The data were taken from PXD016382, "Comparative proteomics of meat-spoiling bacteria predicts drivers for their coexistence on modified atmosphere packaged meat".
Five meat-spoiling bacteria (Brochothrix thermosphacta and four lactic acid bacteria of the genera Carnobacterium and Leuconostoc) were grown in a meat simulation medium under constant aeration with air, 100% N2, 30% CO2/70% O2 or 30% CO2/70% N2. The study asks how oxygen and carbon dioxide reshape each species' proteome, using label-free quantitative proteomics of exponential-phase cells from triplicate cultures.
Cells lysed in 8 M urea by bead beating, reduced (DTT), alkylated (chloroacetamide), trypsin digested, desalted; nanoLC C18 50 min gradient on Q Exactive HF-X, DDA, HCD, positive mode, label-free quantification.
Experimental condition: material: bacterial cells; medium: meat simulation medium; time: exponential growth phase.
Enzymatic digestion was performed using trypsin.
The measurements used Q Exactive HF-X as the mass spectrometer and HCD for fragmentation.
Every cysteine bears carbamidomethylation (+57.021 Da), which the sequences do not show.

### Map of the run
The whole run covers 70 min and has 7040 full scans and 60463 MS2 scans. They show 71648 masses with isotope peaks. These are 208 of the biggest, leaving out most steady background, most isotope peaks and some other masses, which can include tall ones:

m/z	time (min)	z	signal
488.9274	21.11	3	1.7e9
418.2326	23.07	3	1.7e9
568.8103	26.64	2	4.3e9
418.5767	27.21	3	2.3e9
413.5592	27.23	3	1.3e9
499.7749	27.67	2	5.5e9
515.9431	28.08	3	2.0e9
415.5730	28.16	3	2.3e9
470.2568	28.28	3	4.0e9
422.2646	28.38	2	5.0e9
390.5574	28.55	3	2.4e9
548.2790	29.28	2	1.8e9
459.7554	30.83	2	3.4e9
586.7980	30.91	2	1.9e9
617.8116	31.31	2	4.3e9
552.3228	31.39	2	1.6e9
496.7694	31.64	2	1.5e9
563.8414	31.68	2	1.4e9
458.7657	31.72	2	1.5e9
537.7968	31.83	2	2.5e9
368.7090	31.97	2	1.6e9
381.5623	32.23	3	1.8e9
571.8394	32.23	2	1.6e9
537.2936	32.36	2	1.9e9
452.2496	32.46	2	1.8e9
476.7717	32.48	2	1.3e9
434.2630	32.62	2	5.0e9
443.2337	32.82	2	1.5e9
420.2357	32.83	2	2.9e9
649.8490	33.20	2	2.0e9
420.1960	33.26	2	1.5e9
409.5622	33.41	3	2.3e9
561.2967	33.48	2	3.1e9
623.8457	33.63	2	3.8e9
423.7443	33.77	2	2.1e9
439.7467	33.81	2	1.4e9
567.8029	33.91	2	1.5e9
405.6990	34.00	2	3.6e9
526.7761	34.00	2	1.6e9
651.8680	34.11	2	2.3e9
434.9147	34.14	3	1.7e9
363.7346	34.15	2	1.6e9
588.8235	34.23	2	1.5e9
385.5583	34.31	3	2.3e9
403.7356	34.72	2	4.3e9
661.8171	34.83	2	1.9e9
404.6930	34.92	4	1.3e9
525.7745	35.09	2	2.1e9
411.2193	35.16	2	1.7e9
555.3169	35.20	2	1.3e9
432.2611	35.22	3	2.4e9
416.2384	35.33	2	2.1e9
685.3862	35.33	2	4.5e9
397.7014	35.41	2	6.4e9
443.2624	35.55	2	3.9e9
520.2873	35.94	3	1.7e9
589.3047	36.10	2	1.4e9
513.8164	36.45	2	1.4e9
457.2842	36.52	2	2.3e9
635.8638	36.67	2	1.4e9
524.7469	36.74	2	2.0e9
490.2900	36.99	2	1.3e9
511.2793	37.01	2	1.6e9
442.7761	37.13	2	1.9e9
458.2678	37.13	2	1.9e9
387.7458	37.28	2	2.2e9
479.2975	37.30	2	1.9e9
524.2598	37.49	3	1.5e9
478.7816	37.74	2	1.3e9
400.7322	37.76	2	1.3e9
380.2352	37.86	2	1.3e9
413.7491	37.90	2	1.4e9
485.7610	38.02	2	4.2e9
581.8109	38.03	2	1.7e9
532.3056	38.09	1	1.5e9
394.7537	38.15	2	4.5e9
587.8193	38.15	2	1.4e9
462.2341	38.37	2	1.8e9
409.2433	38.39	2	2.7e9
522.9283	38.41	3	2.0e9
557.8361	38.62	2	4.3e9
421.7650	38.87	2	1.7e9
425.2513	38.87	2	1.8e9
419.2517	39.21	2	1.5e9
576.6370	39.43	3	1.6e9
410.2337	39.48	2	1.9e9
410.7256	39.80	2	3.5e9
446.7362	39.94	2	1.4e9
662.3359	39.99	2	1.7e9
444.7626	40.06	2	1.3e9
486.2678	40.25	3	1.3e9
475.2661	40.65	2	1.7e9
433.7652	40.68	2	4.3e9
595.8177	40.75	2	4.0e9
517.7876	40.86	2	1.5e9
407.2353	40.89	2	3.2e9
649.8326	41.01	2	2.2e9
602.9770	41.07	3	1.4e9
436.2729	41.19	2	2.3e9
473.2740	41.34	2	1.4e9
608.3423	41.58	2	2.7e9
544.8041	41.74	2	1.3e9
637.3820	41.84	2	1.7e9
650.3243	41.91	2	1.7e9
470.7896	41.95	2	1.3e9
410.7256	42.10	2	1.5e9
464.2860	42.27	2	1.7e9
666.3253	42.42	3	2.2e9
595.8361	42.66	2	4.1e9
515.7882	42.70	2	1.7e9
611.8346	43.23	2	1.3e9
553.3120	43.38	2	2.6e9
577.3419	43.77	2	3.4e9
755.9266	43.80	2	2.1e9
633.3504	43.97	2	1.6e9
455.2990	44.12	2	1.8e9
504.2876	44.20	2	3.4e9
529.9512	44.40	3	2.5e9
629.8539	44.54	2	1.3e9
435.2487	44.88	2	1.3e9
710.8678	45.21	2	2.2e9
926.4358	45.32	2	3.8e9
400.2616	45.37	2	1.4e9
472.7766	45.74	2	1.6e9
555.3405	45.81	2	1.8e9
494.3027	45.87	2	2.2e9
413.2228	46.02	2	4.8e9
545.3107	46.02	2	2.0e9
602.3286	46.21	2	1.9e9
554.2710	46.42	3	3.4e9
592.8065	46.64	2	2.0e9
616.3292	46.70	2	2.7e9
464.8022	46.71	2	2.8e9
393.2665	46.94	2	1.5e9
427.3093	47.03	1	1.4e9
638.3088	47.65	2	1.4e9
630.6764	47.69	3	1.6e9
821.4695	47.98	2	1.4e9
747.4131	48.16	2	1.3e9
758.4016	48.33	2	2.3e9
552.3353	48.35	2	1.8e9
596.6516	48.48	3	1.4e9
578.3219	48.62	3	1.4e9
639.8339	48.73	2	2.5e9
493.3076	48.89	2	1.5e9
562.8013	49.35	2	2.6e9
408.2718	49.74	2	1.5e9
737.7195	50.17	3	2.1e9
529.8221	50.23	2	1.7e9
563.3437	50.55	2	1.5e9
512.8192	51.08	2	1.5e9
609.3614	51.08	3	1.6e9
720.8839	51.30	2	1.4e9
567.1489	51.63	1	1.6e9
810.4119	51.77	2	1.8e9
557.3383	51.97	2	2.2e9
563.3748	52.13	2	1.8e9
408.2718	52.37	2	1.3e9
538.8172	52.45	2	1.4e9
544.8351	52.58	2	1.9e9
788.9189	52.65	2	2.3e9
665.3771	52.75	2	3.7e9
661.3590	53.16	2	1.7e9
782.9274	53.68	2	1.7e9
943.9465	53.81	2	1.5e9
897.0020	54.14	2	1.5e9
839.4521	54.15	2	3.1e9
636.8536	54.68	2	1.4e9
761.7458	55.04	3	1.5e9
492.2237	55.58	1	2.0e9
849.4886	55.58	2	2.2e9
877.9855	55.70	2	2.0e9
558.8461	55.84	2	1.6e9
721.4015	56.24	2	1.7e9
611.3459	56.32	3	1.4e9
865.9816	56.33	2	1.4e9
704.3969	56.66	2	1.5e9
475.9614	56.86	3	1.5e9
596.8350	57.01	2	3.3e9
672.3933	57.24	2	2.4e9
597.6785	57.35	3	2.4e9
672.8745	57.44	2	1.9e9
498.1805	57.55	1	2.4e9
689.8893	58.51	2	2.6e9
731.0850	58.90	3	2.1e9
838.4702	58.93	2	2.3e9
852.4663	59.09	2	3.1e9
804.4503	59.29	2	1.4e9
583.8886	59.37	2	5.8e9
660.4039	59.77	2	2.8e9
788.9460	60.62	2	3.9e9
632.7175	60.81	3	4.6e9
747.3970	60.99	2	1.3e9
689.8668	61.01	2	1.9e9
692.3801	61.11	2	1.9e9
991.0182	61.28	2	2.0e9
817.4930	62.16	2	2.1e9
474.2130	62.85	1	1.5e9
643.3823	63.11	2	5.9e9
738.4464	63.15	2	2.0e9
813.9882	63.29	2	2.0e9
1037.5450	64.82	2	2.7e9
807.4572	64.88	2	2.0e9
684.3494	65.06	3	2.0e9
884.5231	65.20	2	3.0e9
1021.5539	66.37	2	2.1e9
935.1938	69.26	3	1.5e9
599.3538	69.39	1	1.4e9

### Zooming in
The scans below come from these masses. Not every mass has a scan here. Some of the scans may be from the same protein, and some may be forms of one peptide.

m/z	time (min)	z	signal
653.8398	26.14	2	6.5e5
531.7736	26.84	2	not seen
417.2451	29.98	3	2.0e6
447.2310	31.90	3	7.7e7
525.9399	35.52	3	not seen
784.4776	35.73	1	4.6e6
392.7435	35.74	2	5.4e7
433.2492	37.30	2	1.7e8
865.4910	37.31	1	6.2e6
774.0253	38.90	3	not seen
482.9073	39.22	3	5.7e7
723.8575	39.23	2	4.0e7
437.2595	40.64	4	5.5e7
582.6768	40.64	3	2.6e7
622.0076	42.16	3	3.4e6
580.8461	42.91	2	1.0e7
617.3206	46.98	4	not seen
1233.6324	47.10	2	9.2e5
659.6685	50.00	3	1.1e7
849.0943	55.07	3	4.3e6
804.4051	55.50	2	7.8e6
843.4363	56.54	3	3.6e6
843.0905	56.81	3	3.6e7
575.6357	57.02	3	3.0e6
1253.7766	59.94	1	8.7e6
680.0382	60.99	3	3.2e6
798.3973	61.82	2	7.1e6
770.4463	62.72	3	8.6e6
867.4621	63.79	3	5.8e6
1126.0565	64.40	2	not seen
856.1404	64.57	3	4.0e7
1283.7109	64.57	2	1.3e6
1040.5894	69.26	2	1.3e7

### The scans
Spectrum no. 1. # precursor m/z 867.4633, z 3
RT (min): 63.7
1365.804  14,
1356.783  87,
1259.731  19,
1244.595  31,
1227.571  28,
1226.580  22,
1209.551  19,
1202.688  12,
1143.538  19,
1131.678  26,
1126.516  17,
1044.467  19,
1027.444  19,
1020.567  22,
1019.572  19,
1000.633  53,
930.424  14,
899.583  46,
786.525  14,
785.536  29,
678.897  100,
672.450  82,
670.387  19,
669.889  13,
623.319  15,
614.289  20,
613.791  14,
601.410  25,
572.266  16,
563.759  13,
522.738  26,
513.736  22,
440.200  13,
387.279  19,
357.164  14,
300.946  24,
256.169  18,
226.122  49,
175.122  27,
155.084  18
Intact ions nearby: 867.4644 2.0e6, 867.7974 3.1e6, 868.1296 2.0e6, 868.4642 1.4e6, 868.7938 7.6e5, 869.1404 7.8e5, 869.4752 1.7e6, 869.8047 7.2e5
Peak labels: 155.084 int(PG), 175.122 y1+, 226.122 int(PGA), 357.164 int(PGAM), 387.279 y3+, 513.736 b9-H2O++, 522.738 b9++, 563.759 b10-NH3++, 572.266 b10++, 601.410 y5+, 613.791 b11-H2O++, 614.289 b11-NH3++, 669.889 y13-H2O++, 670.387 y13-NH3++, 672.450 y6+, 678.897 y13++, 785.536 y7+, 899.583 y8+, 930.424 b8+, 1000.633 y9+, 1027.444 b9-NH3+, 1044.467 b9+, 1126.516 b10-NH3+, 1131.678 y10+, 1143.538 b10+, 1202.688 y11+, 1226.580 b11-H2O+, 1227.571 b11-NH3+, 1244.595 b11+, 1259.731 y12+, 1356.783 y13+
Sequences that fit:
1. QSDMAHFLNVTPGAMTNIATIIVR | 99%

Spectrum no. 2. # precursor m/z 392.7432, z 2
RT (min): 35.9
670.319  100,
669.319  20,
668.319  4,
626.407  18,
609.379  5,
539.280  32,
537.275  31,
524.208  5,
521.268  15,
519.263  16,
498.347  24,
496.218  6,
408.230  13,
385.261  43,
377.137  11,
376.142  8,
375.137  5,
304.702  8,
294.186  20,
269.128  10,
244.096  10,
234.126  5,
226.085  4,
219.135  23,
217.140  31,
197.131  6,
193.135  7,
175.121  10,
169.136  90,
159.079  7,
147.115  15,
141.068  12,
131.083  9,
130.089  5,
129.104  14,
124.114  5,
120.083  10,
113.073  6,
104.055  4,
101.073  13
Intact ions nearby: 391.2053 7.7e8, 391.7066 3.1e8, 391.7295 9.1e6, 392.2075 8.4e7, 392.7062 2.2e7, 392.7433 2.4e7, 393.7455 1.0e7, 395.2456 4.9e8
Peak labels: 101.073 Imm-Q, 131.083 a2+, 141.068 b2-H2O+, 159.079 b2+, 175.121 y1+, 269.128 b3-H2O+, 385.261 y3+, 498.347 y4+, 609.379 y5-NH3+, 626.407 y5+
Sequences that fit:
1. GTQLPIR | 99%

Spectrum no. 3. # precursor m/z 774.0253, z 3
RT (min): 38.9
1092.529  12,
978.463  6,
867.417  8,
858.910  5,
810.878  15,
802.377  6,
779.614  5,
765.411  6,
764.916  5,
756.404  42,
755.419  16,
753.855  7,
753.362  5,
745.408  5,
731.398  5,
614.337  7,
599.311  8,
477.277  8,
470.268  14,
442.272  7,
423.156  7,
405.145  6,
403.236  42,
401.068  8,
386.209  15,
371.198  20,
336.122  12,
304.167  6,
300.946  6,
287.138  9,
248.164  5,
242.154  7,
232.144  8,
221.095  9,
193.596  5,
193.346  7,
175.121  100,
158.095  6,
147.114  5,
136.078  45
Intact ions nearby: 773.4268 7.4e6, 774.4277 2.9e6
Peak labels: 136.078 Imm-Y, 147.114 y1+, 221.095 b2+, 248.164 y2+, 336.122 b3+, 405.145 b4-H2O+, 423.156 b4+, 477.277 y4+, 614.337 y5+, 753.362 y13++, 810.878 y14++, 858.910 y15-NH3++, 867.417 y15++, 1092.529 y9+
Sequences that fit:
1. YGDSYLN(deam)GNEINSNYHTQTK selected as M+1 | 75%
2. YGDSYLNGN(deam)EINSNYHTQTK selected as M+1 | 15%

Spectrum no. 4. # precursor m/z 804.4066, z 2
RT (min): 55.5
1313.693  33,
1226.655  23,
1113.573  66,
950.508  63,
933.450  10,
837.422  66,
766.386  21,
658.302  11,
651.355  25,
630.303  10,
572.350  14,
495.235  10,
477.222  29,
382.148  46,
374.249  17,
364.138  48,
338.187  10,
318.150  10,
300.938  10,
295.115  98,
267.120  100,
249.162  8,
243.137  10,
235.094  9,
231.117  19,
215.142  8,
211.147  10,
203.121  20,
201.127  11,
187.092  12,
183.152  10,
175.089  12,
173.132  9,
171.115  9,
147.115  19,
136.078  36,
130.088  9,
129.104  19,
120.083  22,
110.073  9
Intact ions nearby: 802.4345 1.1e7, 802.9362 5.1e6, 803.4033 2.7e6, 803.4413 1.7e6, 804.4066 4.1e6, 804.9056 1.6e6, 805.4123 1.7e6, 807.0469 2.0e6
Peak labels: 120.083 Imm-F, 129.104 y1-H2O+, 130.088 y1-NH3+, 136.078 Imm-Y, 147.115 y1+, 173.132 int(SL-CO), 201.127 int(SL), 231.117 b2-CH4SO+, 267.120 a2+, 295.115 b2+, 318.150 b3-CH4SO+, 364.138 b3-H2O+, 374.249 y3+, 382.148 b3+, 477.222 b4-H2O+, 495.235 b4+, 630.303 a5+, 651.355 y5+, 658.302 b5+, 766.386 y6+, 837.422 y7+, 950.508 y8+, 1113.573 y9+, 1226.655 y10+, 1313.693 y11+
Sequences that fit:
1. M(ox)FSLYIADNYNLK | 99%

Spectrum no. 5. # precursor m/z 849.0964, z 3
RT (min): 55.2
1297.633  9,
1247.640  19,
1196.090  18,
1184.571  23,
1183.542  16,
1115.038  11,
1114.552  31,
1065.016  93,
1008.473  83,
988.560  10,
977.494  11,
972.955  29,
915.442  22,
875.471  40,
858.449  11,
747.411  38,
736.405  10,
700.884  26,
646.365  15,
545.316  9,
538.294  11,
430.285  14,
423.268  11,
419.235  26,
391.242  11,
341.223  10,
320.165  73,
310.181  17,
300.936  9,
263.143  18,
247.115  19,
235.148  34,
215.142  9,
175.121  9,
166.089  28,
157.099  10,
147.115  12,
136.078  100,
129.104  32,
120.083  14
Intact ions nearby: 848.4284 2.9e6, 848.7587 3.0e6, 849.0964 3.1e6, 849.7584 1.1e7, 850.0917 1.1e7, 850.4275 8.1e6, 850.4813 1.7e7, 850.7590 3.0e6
Peak labels: 120.083 Imm-F, 136.078 Imm-Y, 175.121 y1+, 247.115 b2+, 430.285 y4+, 538.294 y10++, 545.316 y5+, 646.365 y6+, 747.411 y7+, 858.449 y8-NH3+, 875.471 y8+, 988.560 y9+, 1183.542 b10+, 1247.640 y12+
Sequences that fit:
1. VM(ox)LYFHDGGFIN(deam)GSIQTTDALAR selected as M+2 | 90%

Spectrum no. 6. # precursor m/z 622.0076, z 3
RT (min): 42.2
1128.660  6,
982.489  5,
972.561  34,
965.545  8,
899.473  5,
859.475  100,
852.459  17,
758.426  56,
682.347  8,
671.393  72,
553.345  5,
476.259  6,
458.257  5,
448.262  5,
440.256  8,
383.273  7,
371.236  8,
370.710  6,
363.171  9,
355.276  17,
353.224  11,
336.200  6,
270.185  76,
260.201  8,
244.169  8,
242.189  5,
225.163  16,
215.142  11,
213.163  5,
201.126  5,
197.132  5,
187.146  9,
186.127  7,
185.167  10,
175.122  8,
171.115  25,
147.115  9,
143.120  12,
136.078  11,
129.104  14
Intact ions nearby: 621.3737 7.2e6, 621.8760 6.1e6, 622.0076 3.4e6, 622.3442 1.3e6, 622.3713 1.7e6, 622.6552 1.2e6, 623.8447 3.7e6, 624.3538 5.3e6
Peak labels: 129.104 y1-H2O+, 136.078 Imm-Y, 147.115 y1+, 186.127 b2+, 244.169 y2+, 476.259 y4-H2O+, 682.347 y6+, 852.459 y8+, 899.473 b9+, 965.545 y9+
Sequences that fit:
1. GKEGVSNVQIGLTSSYPK | 90%
Likely interfering peptide: IGVITSPTGAAVR/2 at m/z 621.37, with 171.115 b2+, 175.122 y1+, 270.185 b3+, 383.273 b4+, 671.393 y7+, 758.426 y8+, 859.475 y9+, 972.561 y10+, 1128.660 y12+

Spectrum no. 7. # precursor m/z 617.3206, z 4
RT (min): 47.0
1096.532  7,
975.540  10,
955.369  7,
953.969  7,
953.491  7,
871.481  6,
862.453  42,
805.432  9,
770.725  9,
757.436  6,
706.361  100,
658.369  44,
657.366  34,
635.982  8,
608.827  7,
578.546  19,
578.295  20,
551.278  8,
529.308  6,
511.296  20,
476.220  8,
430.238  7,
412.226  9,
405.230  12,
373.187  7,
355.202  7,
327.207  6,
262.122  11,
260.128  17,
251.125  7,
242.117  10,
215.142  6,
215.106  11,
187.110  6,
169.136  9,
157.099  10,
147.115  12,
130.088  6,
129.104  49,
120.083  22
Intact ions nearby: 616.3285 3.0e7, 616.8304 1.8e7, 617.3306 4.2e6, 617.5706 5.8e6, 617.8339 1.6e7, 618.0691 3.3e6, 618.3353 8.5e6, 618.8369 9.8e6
Peak labels: 129.104 a2+, 130.088 y1-NH3+, 147.115 y1+, 157.099 b2+, 405.230 int(PVAH), 578.295 y20++++, 578.546 y20++++ iso1, 635.982 y16+++, 770.725 y20+++, 1096.532 y9+
Sequences that fit:
1. GVPVAHPENLENLDEDAKEYVK | 60%

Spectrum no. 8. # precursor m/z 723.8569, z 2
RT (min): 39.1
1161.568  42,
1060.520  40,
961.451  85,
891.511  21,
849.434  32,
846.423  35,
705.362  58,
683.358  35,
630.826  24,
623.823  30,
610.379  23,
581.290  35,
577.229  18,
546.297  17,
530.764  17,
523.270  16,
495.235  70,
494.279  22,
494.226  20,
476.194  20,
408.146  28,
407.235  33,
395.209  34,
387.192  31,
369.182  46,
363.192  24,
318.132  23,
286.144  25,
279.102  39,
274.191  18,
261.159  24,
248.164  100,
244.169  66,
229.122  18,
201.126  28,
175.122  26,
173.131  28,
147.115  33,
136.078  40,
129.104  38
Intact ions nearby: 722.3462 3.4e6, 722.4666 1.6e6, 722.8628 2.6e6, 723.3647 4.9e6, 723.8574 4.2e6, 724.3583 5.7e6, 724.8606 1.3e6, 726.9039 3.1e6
Peak labels: 136.078 Imm-Y, 175.122 y1+, 286.144 b3+, 369.182 b4-H2O+, 387.192 b4+, 530.764 y8++, 546.297 y4+, 581.290 y9++, 630.826 y10++, 683.358 y5+, 846.423 y6+, 961.451 y7+, 1060.520 y8+, 1161.568 y9+
Sequences that fit:
1. ADVTVDYHEIER | 99%

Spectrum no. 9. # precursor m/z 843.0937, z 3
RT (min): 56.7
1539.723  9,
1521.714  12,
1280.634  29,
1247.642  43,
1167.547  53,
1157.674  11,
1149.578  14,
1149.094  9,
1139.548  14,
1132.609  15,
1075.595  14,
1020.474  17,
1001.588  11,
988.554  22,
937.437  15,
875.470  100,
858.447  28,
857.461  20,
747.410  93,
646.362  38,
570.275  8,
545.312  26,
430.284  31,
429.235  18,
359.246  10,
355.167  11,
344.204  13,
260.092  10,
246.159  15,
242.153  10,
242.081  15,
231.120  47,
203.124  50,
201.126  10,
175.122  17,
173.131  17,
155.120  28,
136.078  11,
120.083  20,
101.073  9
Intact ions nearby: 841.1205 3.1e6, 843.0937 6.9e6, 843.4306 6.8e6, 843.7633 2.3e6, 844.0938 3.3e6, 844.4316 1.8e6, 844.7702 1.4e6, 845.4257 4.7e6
Peak labels: 101.073 Imm-Q, 120.083 Imm-F, 136.078 Imm-Y, 173.131 int(SI-CO), 175.122 y1+, 201.126 int(SI), 203.124 a2+, 231.120 b2+, 242.081 int(N(deam)GS-H2O), 242.153 int(IQ), 246.159 y2+, 260.092 int(N(deam)GS), 344.204 b3+, 359.246 y3+, 429.235 y8-H2O++, 430.284 y4+, 545.312 y5+, 646.362 y6+, 747.410 y7+, 857.461 y8-H2O+, 858.447 y8-NH3+, 875.470 y8+, 988.554 y9+, 1020.474 b9+, 1075.595 y10+, 1132.609 y11+, 1139.548 a10+, 1167.547 b10+, 1247.642 y12+, 1280.634 b11+, 1521.714 b14-H2O+, 1539.723 b14+
Sequences that fit:
1. VMLYFHDGGFIN(deam)GSIQTTDALAR | 99%

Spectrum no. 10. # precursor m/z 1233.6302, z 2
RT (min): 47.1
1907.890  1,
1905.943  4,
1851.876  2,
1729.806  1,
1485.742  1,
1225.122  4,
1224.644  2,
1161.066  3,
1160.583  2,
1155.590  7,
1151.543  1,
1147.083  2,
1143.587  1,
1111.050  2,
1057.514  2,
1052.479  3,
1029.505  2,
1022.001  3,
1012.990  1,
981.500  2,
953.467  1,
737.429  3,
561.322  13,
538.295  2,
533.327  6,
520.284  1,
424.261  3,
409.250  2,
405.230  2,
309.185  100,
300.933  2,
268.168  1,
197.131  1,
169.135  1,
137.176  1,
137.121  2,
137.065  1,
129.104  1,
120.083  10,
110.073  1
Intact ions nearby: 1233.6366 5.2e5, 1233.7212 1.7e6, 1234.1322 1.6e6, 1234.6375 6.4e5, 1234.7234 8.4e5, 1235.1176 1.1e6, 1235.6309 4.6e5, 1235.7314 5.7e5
Peak labels: 110.073 Imm-H, 129.104 a2+, 268.168 int(PVA), 405.230 int(PVAH), 409.250 y3+, 424.261 b5+, 520.284 y4-H2O+, 533.327 a6+, 538.295 y4+, 561.322 b6+, 737.429 y6+, 953.467 y16++, 981.500 y8+, 1012.990 y17-H2O++, 1022.001 y17++, 1029.505 b19++, 1057.514 y18++, 1143.587 b11+, 1155.590 y20++, 1160.583 b21++, 1225.122 p-NH3++, 1485.742 b14+, 1905.943 y16+
Sequences that fit:
1. GVPVAHPENLENLDEDAKEYVK | 90%

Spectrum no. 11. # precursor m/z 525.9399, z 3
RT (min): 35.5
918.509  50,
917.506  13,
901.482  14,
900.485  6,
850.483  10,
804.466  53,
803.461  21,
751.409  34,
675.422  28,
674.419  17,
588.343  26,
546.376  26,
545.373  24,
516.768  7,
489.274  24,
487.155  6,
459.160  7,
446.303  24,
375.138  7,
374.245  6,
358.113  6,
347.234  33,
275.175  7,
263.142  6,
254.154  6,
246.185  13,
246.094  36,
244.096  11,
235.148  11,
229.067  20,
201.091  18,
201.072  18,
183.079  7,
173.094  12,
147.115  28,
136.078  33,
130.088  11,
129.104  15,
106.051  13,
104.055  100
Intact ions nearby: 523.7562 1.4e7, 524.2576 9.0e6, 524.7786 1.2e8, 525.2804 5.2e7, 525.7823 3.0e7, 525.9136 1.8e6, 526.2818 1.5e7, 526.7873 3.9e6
Peak labels: none made
Sequences that fit: no reliable match

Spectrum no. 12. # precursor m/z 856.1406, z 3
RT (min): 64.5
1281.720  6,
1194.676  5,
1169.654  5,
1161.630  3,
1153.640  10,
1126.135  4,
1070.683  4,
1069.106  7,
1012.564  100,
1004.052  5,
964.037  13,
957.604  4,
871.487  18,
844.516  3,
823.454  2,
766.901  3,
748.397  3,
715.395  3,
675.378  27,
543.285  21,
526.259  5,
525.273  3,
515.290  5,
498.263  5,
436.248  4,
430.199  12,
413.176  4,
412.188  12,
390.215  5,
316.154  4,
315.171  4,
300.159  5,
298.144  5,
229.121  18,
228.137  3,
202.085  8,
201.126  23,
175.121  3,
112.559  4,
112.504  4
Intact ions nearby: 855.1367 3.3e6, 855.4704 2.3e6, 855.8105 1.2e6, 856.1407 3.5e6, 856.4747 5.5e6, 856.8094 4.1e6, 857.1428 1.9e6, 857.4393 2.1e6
Peak labels: 175.121 y1+, 201.126 a2+, 202.085 int(SN), 228.137 int(NL), 229.121 b2+, 298.144 b3-H2O+, 315.171 int(LSN), 316.154 b3+, 390.215 y3+, 412.188 b4-H2O+, 413.176 b4-NH3+, 430.199 b4+, 436.248 y7++, 515.290 a5+, 525.273 b5-H2O+, 526.259 b5-NH3+, 543.285 b5+, 766.901 y13++, 823.454 y14++, 871.487 y7+, 964.037 y17++, 1004.052 y18-NH3++, 1012.564 y18++, 1069.106 y19++, 1126.135 y20++, 1169.654 y21++
Sequences that fit:
1. DLSNLPPALIISAQFDPLRDQSR | 90%

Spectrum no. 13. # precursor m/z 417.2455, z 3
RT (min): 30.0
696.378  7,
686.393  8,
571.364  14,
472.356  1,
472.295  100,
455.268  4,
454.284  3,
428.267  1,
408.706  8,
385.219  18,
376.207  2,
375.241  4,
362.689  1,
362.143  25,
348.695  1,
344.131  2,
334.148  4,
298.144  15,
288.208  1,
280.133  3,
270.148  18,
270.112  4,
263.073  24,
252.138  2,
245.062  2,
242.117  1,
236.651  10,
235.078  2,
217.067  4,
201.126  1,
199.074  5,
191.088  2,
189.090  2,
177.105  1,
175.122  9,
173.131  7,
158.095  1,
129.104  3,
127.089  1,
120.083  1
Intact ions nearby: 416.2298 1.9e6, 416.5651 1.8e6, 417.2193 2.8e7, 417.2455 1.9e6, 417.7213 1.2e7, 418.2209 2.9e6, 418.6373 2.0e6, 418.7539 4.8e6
Peak labels: 173.131 a2+, 201.126 b2+, 270.148 b3-H2O+
Sequences that fit:
1. TVSETSASVLKK | 60%

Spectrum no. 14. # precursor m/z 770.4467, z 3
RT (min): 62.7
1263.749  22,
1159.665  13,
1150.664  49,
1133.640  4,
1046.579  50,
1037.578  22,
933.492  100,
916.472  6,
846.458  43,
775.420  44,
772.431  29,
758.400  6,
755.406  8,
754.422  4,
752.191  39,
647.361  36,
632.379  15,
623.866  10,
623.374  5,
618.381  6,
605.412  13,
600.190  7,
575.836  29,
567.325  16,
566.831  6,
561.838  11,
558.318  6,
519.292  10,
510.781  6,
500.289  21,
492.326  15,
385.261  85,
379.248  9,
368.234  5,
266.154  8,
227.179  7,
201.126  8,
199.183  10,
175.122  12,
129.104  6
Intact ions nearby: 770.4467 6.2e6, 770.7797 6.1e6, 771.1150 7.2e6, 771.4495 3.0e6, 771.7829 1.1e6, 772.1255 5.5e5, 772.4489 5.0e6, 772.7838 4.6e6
Peak labels: 175.122 y1+, 199.183 int(LI-CO), 201.126 int(LS), 227.179 int(LI), 266.154 int(PPA), 368.234 y3-NH3+, 385.261 y3+, 492.326 int(PPALI), 500.289 y4+, 510.781 b10-NH3++, 519.292 b10++, 566.831 b11-H2O++, 567.325 b11-NH3++, 575.836 b11++, 605.412 int(PPALII), 623.374 b12-H2O++, 623.866 b12-NH3++, 632.379 b12++, 647.361 y5+, 754.422 b7-H2O+, 755.406 b7-NH3+, 758.400 y6-NH3+, 772.431 b7+, 775.420 y6+, 846.458 y7+, 916.472 y8-NH3+, 933.492 y8+, 1037.578 b10+, 1046.579 y9+, 1133.640 b11-NH3+, 1150.664 b11+, 1159.665 y10+, 1263.749 b12+
Sequences that fit:
1. TKDLSNLPPALIISAQFDPLR | 98%

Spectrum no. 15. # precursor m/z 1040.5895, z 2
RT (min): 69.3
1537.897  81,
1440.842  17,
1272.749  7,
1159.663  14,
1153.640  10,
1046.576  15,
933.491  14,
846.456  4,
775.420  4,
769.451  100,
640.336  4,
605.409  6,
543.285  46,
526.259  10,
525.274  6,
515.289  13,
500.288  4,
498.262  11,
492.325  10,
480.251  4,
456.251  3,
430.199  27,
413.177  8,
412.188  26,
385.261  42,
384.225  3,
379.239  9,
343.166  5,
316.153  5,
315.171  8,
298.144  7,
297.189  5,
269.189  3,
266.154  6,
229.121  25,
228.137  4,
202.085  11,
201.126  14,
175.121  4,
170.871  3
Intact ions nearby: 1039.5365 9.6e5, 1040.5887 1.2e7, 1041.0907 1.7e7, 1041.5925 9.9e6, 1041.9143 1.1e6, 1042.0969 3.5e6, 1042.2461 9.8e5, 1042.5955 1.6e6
Compared with scan 14, this peptide measures about 229.15 Da lighter. Recurring here: that scan's y1+, y3+, y4+, y6+, y7+, y8+, y9+ and y10+. Shifted by that mass: that scan's b7+ to 543.285 (b5+ here).
Peak labels: 175.121 y1+, 201.126 a2+, 202.085 int(SN), 228.137 int(NL), 229.121 b2+, 266.154 int(PPA), 298.144 b3-H2O+, 315.171 int(LSN), 316.153 b3+, 379.239 int(LPPA), 385.261 y3+, 412.188 b4-H2O+, 413.177 b4-NH3+, 430.199 b4+, 492.325 int(PPALI), 500.288 y4+, 515.289 a5+, 525.274 b5-H2O+, 526.259 b5-NH3+, 543.285 b5+, 605.409 int(PPALII), 640.336 b6+, 769.451 y14++, 775.420 y6+, 846.456 y7+, 933.491 y8+, 1046.576 y9+, 1159.663 y10+, 1272.749 y11+, 1440.842 y13+, 1537.897 y14+
Sequences that fit:
1. DLSNLPPALIISAQFDPLR | 99%

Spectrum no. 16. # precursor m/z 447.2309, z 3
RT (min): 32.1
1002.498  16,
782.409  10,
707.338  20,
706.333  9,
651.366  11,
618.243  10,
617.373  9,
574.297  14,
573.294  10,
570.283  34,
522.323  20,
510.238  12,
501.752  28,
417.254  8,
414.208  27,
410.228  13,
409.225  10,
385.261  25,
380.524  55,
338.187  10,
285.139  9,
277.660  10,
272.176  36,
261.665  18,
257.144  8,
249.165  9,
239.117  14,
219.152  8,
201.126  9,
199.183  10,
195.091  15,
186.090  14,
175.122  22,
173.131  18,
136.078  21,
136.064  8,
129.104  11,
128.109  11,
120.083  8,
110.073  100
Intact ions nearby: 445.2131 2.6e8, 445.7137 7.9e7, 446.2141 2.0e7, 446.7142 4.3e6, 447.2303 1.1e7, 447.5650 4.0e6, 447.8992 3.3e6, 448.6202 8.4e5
Peak labels: 110.073 Imm-H, 136.078 Imm-Y, 173.131 a2+, 175.122 y1+, 195.091 int(HG), 201.126 b2+, 239.117 int(TH), 261.665 y4++, 272.176 y2+, 338.187 b3+, 380.524 y9+++, 385.261 y3+, 414.208 y10+++, 501.752 y8++, 522.323 y4+, 570.283 y9++, 651.366 y5+, 782.409 y6+, 1002.498 y8+
Sequences that fit:
1. VTHGYMEHLPR | 99%

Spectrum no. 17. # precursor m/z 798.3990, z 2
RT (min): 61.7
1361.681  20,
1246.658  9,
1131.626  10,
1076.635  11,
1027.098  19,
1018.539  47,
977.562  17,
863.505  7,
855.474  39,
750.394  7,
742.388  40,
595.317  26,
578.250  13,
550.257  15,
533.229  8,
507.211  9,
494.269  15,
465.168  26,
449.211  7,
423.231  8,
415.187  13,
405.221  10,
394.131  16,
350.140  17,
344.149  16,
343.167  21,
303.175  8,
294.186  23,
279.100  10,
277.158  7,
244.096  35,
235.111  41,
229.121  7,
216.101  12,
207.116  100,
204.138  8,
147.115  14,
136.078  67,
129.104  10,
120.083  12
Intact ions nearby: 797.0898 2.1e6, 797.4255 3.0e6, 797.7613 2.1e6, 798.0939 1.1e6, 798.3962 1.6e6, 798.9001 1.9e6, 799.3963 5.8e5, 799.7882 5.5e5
Peak labels: 120.083 Imm-F, 129.104 y1-H2O+, 136.078 Imm-Y, 147.115 y1+, 207.116 a2+, 229.121 int(DL), 235.111 b2+, 277.158 y2-NH3+, 279.100 int(YD), 294.186 y2+, 344.149 int(DDL), 350.140 b3+, 394.131 int(YDD), 405.221 y3-H2O+, 423.231 y3+, 449.211 int(FTAE), 465.168 b4+, 494.269 y4+, 550.257 a5+, 578.250 b5+, 595.317 y5+, 742.388 y6+, 855.474 y7+, 1018.539 y8+, 1131.626 y9+, 1246.658 y10+, 1361.681 y11+
Sequences that fit:
1. AYDDLYLFTAEFK | 99%

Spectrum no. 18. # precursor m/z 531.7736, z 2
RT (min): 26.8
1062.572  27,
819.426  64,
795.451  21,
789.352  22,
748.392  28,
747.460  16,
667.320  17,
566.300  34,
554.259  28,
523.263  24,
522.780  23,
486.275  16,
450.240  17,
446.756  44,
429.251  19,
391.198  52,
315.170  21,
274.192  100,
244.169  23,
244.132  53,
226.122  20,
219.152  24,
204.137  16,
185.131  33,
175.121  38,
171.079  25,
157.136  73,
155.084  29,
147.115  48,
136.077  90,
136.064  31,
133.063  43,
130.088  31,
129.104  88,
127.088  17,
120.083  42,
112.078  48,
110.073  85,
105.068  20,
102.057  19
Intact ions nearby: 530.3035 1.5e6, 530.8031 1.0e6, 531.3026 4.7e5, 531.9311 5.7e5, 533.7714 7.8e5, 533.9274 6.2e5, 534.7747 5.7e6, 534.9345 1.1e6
Peak labels: none made
Sequences that fit: no confident match

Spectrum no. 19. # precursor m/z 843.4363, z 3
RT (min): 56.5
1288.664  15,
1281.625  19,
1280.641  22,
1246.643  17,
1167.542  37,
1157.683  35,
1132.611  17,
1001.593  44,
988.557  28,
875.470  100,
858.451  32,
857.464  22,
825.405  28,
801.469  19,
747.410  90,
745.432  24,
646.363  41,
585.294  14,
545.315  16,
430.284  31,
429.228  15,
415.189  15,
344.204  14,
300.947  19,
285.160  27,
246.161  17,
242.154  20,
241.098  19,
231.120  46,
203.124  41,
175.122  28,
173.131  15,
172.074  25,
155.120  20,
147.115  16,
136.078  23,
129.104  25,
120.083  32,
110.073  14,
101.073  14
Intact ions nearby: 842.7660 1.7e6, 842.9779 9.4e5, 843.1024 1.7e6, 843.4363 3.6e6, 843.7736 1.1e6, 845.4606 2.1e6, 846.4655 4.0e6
Peak labels: 101.073 Imm-Q, 110.073 Imm-H, 120.083 Imm-F, 136.078 Imm-Y, 172.074 int(NG), 175.122 y1+, 203.124 a2+, 231.120 b2+, 242.154 int(IQ), 246.161 y2+, 285.160 int(ING), 344.204 b3+, 429.228 y8-H2O++, 430.284 y4+, 545.315 y5+, 646.363 y6+, 747.410 y7+, 857.464 y8-H2O+, 858.451 y8-NH3+, 875.470 y8+, 988.557 y9+, 1132.611 y11+, 1167.542 b10+, 1246.643 y12+, 1280.641 b11+
Sequences that fit:
1. VMLYFHDGGFINGSIQTTDALAR selected as M+2 | 98%

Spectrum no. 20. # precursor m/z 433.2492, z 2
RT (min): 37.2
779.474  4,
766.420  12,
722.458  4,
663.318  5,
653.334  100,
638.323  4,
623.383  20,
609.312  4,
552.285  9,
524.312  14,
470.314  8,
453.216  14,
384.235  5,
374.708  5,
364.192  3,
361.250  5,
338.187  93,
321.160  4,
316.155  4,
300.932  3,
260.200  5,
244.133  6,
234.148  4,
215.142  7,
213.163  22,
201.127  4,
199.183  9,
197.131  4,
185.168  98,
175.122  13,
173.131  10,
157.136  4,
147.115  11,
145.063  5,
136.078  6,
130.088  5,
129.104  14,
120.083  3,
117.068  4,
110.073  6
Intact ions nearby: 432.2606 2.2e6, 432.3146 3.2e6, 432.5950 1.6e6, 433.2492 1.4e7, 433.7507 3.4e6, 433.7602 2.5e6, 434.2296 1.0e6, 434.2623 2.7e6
Peak labels: 136.078 Imm-Y, 173.131 int(TV-CO), 175.122 y1+, 185.168 a2+, 197.131 int(IT-H2O), 201.127 int(TV), 213.163 b2+, 215.142 int(IT), 316.155 int(TVD), 321.160 y2-NH3+, 338.187 y2+, 374.708 y6-H2O++, 453.216 y3+, 552.285 y4+, 653.334 y5+, 766.420 y6+
Sequences that fit:
1. VITVDYR | 99%

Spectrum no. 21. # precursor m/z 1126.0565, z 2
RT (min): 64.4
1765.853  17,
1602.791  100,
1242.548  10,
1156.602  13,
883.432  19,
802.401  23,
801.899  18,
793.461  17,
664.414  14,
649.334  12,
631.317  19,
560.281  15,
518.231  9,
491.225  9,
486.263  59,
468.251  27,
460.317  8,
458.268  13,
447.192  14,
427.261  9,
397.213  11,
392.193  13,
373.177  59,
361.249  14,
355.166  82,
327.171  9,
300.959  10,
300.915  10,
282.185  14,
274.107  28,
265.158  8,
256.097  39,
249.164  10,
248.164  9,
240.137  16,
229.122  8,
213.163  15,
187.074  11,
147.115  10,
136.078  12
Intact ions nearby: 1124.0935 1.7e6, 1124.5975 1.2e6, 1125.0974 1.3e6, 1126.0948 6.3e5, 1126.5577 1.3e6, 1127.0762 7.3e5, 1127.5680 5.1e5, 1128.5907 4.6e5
Peak labels: 136.078 Imm-Y, 147.115 y1+, 187.074 b2+, 213.163 int(VL), 248.164 y2+, 256.097 b3-H2O+, 274.107 b3+, 355.166 b4-H2O+, 361.249 y3+, 373.177 b4+, 447.192 int(PSFD), 458.268 a5+, 460.317 y4+, 468.251 b5-H2O+, 486.263 b5+, 631.317 b6-H2O+, 649.334 b6+, 664.414 y6+, 793.461 y7+, 801.899 y14++, 802.401 y14++ iso1, 883.432 y15++, 1156.602 y10+, 1602.791 y14+, 1765.853 y15+
Sequences that fit:
1. DASVLYPSFDTFDEGFVLTK | 99%

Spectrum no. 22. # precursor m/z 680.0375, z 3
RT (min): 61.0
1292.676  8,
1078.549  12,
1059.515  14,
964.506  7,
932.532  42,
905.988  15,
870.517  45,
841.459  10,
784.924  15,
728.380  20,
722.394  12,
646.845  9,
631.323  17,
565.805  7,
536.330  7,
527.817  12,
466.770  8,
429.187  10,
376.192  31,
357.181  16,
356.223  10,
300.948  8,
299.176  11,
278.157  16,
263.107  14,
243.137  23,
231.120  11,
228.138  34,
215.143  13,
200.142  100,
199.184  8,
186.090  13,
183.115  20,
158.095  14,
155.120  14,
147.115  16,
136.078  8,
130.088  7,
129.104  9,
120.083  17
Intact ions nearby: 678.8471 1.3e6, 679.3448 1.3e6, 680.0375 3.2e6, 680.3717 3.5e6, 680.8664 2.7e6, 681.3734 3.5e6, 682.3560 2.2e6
Peak labels: 129.104 y1-H2O+, 130.088 y1-NH3+, 136.078 Imm-Y, 147.115 y1+, 200.142 a2+, 215.143 int(TI), 228.138 b2+, 243.137 int(IE), 278.157 y2+, 356.223 int(IEL), 357.181 b3+, 646.845 y11++, 728.380 y12++, 784.924 y13++, 841.459 y14++, 905.988 y15++, 964.506 y8+, 1078.549 y9+, 1292.676 y11+
Sequences that fit:
1. NIELIYTINHYTTALMK | 99%

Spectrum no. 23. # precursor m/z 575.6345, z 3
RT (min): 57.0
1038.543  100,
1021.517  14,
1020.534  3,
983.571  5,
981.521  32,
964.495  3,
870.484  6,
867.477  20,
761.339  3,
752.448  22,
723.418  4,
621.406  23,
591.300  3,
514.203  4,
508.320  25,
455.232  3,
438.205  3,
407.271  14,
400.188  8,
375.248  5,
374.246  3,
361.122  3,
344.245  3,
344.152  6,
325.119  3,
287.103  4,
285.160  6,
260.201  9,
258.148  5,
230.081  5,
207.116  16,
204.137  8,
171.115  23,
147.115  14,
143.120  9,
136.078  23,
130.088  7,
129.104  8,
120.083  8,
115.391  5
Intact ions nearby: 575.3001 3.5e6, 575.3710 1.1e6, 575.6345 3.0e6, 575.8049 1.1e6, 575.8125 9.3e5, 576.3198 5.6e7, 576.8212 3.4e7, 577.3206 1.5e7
Peak labels: 120.083 Imm-F, 130.088 y1-NH3+, 136.078 Imm-Y, 147.115 y1+, 207.116 a2+, 723.418 y6+, 870.484 y7+, 983.571 y8+
Sequences that fit:
1. AYDDLYLFTAEFKK selected as M+1 | 65%

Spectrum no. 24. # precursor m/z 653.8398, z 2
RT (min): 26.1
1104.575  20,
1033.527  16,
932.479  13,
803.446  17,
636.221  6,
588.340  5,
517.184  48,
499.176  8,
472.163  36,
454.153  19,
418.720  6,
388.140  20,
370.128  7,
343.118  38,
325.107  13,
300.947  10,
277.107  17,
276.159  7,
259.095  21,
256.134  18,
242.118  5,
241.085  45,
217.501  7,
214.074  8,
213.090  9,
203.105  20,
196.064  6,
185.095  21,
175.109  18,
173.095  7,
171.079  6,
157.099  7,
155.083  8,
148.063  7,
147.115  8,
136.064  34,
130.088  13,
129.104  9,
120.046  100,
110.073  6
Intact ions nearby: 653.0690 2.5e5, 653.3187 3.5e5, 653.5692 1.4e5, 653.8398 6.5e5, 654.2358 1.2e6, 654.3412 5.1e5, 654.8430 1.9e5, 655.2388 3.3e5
Peak labels: 129.104 y1-H2O+, 130.088 y1-NH3+, 147.115 y1+, 175.109 a2+, 185.095 b2-H2O+, 203.105 b2+, 256.134 b3-H2O+, 276.159 y2+, 588.340 y5+, 932.479 y8+, 1033.527 y9+, 1104.575 y10+
Sequences that fit:
1. TTATESQQAIEK | 99%

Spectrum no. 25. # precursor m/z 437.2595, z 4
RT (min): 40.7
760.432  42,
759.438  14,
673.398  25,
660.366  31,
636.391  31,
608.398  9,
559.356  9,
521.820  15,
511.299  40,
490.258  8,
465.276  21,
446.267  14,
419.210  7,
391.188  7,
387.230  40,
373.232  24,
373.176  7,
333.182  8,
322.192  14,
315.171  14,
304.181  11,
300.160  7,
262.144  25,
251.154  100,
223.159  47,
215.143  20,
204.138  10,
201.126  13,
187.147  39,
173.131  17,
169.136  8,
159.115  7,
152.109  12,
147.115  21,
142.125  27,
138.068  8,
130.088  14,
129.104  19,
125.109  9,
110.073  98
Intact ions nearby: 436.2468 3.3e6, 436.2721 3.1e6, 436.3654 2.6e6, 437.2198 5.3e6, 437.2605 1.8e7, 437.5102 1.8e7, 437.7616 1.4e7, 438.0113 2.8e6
Peak labels: 110.073 Imm-H, 129.104 y1-H2O+, 130.088 y1-NH3+, 147.115 y1+, 187.147 a2+, 215.143 b2+, 262.144 y2+, 373.176 y3-H2O+, 391.188 y3+, 490.258 y4+, 511.299 y14+++, 636.391 int(PVRPSV), 660.366 y6+, 759.438 y7+
Sequences that fit:
1. LTPVRPSVHVGLVEDK | 90%

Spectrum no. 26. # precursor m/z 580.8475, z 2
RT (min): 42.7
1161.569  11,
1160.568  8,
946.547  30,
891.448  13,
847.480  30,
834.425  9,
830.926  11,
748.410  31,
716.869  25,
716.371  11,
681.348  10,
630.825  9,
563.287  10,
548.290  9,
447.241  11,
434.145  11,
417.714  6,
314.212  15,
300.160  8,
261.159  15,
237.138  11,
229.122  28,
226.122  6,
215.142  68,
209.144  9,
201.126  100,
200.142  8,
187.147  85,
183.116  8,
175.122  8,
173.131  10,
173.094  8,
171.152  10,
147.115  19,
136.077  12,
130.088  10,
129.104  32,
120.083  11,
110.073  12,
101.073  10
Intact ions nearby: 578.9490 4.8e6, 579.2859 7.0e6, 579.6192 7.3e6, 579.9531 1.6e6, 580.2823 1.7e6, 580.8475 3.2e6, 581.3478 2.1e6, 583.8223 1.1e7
Peak labels: 110.073 Imm-H, 129.104 y1-H2O+, 130.088 y1-NH3+, 136.077 Imm-Y, 147.115 y1+, 173.131 int(SL-CO), 183.116 int(SL-H2O), 187.147 a2+, 201.126 int(SL), 215.142 b2+, 314.212 b3+, 447.241 y3+, 548.290 y4+, 748.410 y6+, 847.480 y7+, 946.547 y8+
Sequences that fit:
1. TLVVSLTHYK | 99%

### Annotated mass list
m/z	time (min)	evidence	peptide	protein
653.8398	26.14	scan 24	TTATESQQAIEK	DUF2479 domain-containing protein (A0A1D2KT36)
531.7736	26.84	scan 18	unknown	-
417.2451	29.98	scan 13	TVSETSASVLKK (uncertain)	DUF2479 domain-containing protein (A0A1D2KT36), if the peptide is right
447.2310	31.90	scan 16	VTHGYMEHLPR	Alpha/beta hydrolase (A0A1D2K034)
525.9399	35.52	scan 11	unknown	-
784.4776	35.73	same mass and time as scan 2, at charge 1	GTQLPIR	Alpha/beta hydrolase (A0A1D2K034)
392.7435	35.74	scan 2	GTQLPIR	Alpha/beta hydrolase (A0A1D2K034)
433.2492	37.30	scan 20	VITVDYR	Alpha/beta hydrolase (A0A1D2K034)
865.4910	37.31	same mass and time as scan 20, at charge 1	VITVDYR	Alpha/beta hydrolase (A0A1D2K034)
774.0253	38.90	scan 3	YGDSYLN(deam)GNEINSNYHTQTK selected as M+1 (uncertain)	DUF4097 domain-containing protein (A0A1D2LT64)
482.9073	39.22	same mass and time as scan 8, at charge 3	ADVTVDYHEIER	Alpha/beta hydrolase (A0A1D2K034)
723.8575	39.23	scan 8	ADVTVDYHEIER	Alpha/beta hydrolase (A0A1D2K034)
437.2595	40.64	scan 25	LTPVRPSVHVGLVEDK	Alpha/beta hydrolase (A0A1D2K034)
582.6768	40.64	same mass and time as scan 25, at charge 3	LTPVRPSVHVGLVEDK	Alpha/beta hydrolase (A0A1D2K034)
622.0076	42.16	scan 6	GKEGVSNVQIGLTSSYPK	DUF4097 domain-containing protein (A0A1D2LT64)
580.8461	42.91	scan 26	TLVVSLTHYK	Uncharacterized protein (A0A1D2LHG5)
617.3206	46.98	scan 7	GVPVAHPENLENLDEDAKEYVK (uncertain)	Alpha/beta hydrolase (A0A1D2K034), if the peptide is right
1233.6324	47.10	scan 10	GVPVAHPENLENLDEDAKEYVK	Alpha/beta hydrolase (A0A1D2K034)
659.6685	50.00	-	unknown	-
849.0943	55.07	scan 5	VM(ox)LYFHDGGFIN(deam)GSIQTTDALAR selected as M+2	Alpha/beta hydrolase (A0A1D2K034)
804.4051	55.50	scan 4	M(ox)FSLYIADNYNLK	Alpha/beta hydrolase (A0A1D2K034)
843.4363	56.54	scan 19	VMLYFHDGGFINGSIQTTDALAR selected as M+2	Alpha/beta hydrolase (A0A1D2K034)
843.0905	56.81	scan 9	VMLYFHDGGFIN(deam)GSIQTTDALAR	Alpha/beta hydrolase (A0A1D2K034)
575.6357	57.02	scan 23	AYDDLYLFTAEFKK selected as M+1 (uncertain)	Uncharacterized protein (A0A1D2LHG5), if the peptide is right
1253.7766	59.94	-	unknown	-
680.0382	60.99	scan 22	NIELIYTINHYTTALMK	MarR family transcriptional regulator (A0A1D2L726)
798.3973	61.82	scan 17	AYDDLYLFTAEFK	Uncharacterized protein (A0A1D2LHG5)
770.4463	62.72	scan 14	TKDLSNLPPALIISAQFDPLR	Alpha/beta hydrolase (A0A1D2K034)
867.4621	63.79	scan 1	QSDMAHFLNVTPGAMTNIATIIVR	MarR family transcriptional regulator (A0A1D2L726)
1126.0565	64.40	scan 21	DASVLYPSFDTFDEGFVLTK	Alpha/beta hydrolase (A0A1D2K034)
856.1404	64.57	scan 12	DLSNLPPALIISAQFDPLRDQSR	Alpha/beta hydrolase (A0A1D2K034)
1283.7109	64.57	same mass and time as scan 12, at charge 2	DLSNLPPALIISAQFDPLRDQSR	Alpha/beta hydrolase (A0A1D2K034)
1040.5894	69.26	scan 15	DLSNLPPALIISAQFDPLR	Alpha/beta hydrolase (A0A1D2K034)

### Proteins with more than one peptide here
- Scans 1 and 22: 2 peptides of MarR family transcriptional regulator (BTBSAS_100013, A0A1D2L726). These scans cover residues 5-21 and 50-73 of its 140 residues.
- Scans 2, 4, 5, 8, 9, 10, 12, 14, 15, 16, 19, 20, 21 and 25: 12 peptides of Alpha/beta hydrolase (BTBSAS_10145, A0A1D2K034). These scans cover residues 32-53, 74-89, 96-102, 114-136, 146-152, 231-250, 256-268, 278-302 and 311-333 of its 347 residues. Scan 7 may belong here too.
- Scans 3 and 6: 2 peptides of DUF4097 domain-containing protein (CNY62_02700, A0A1D2LT64). These scans cover residues 98-115 and 270-289 of its 312 residues.
- Scans 17 and 26: 2 peptides of Uncharacterized protein (BTBSAS_80039, A0A1D2LHG5). These scans cover residues 65-74 and 193-205 of its 209 residues. Scan 23 may belong here too.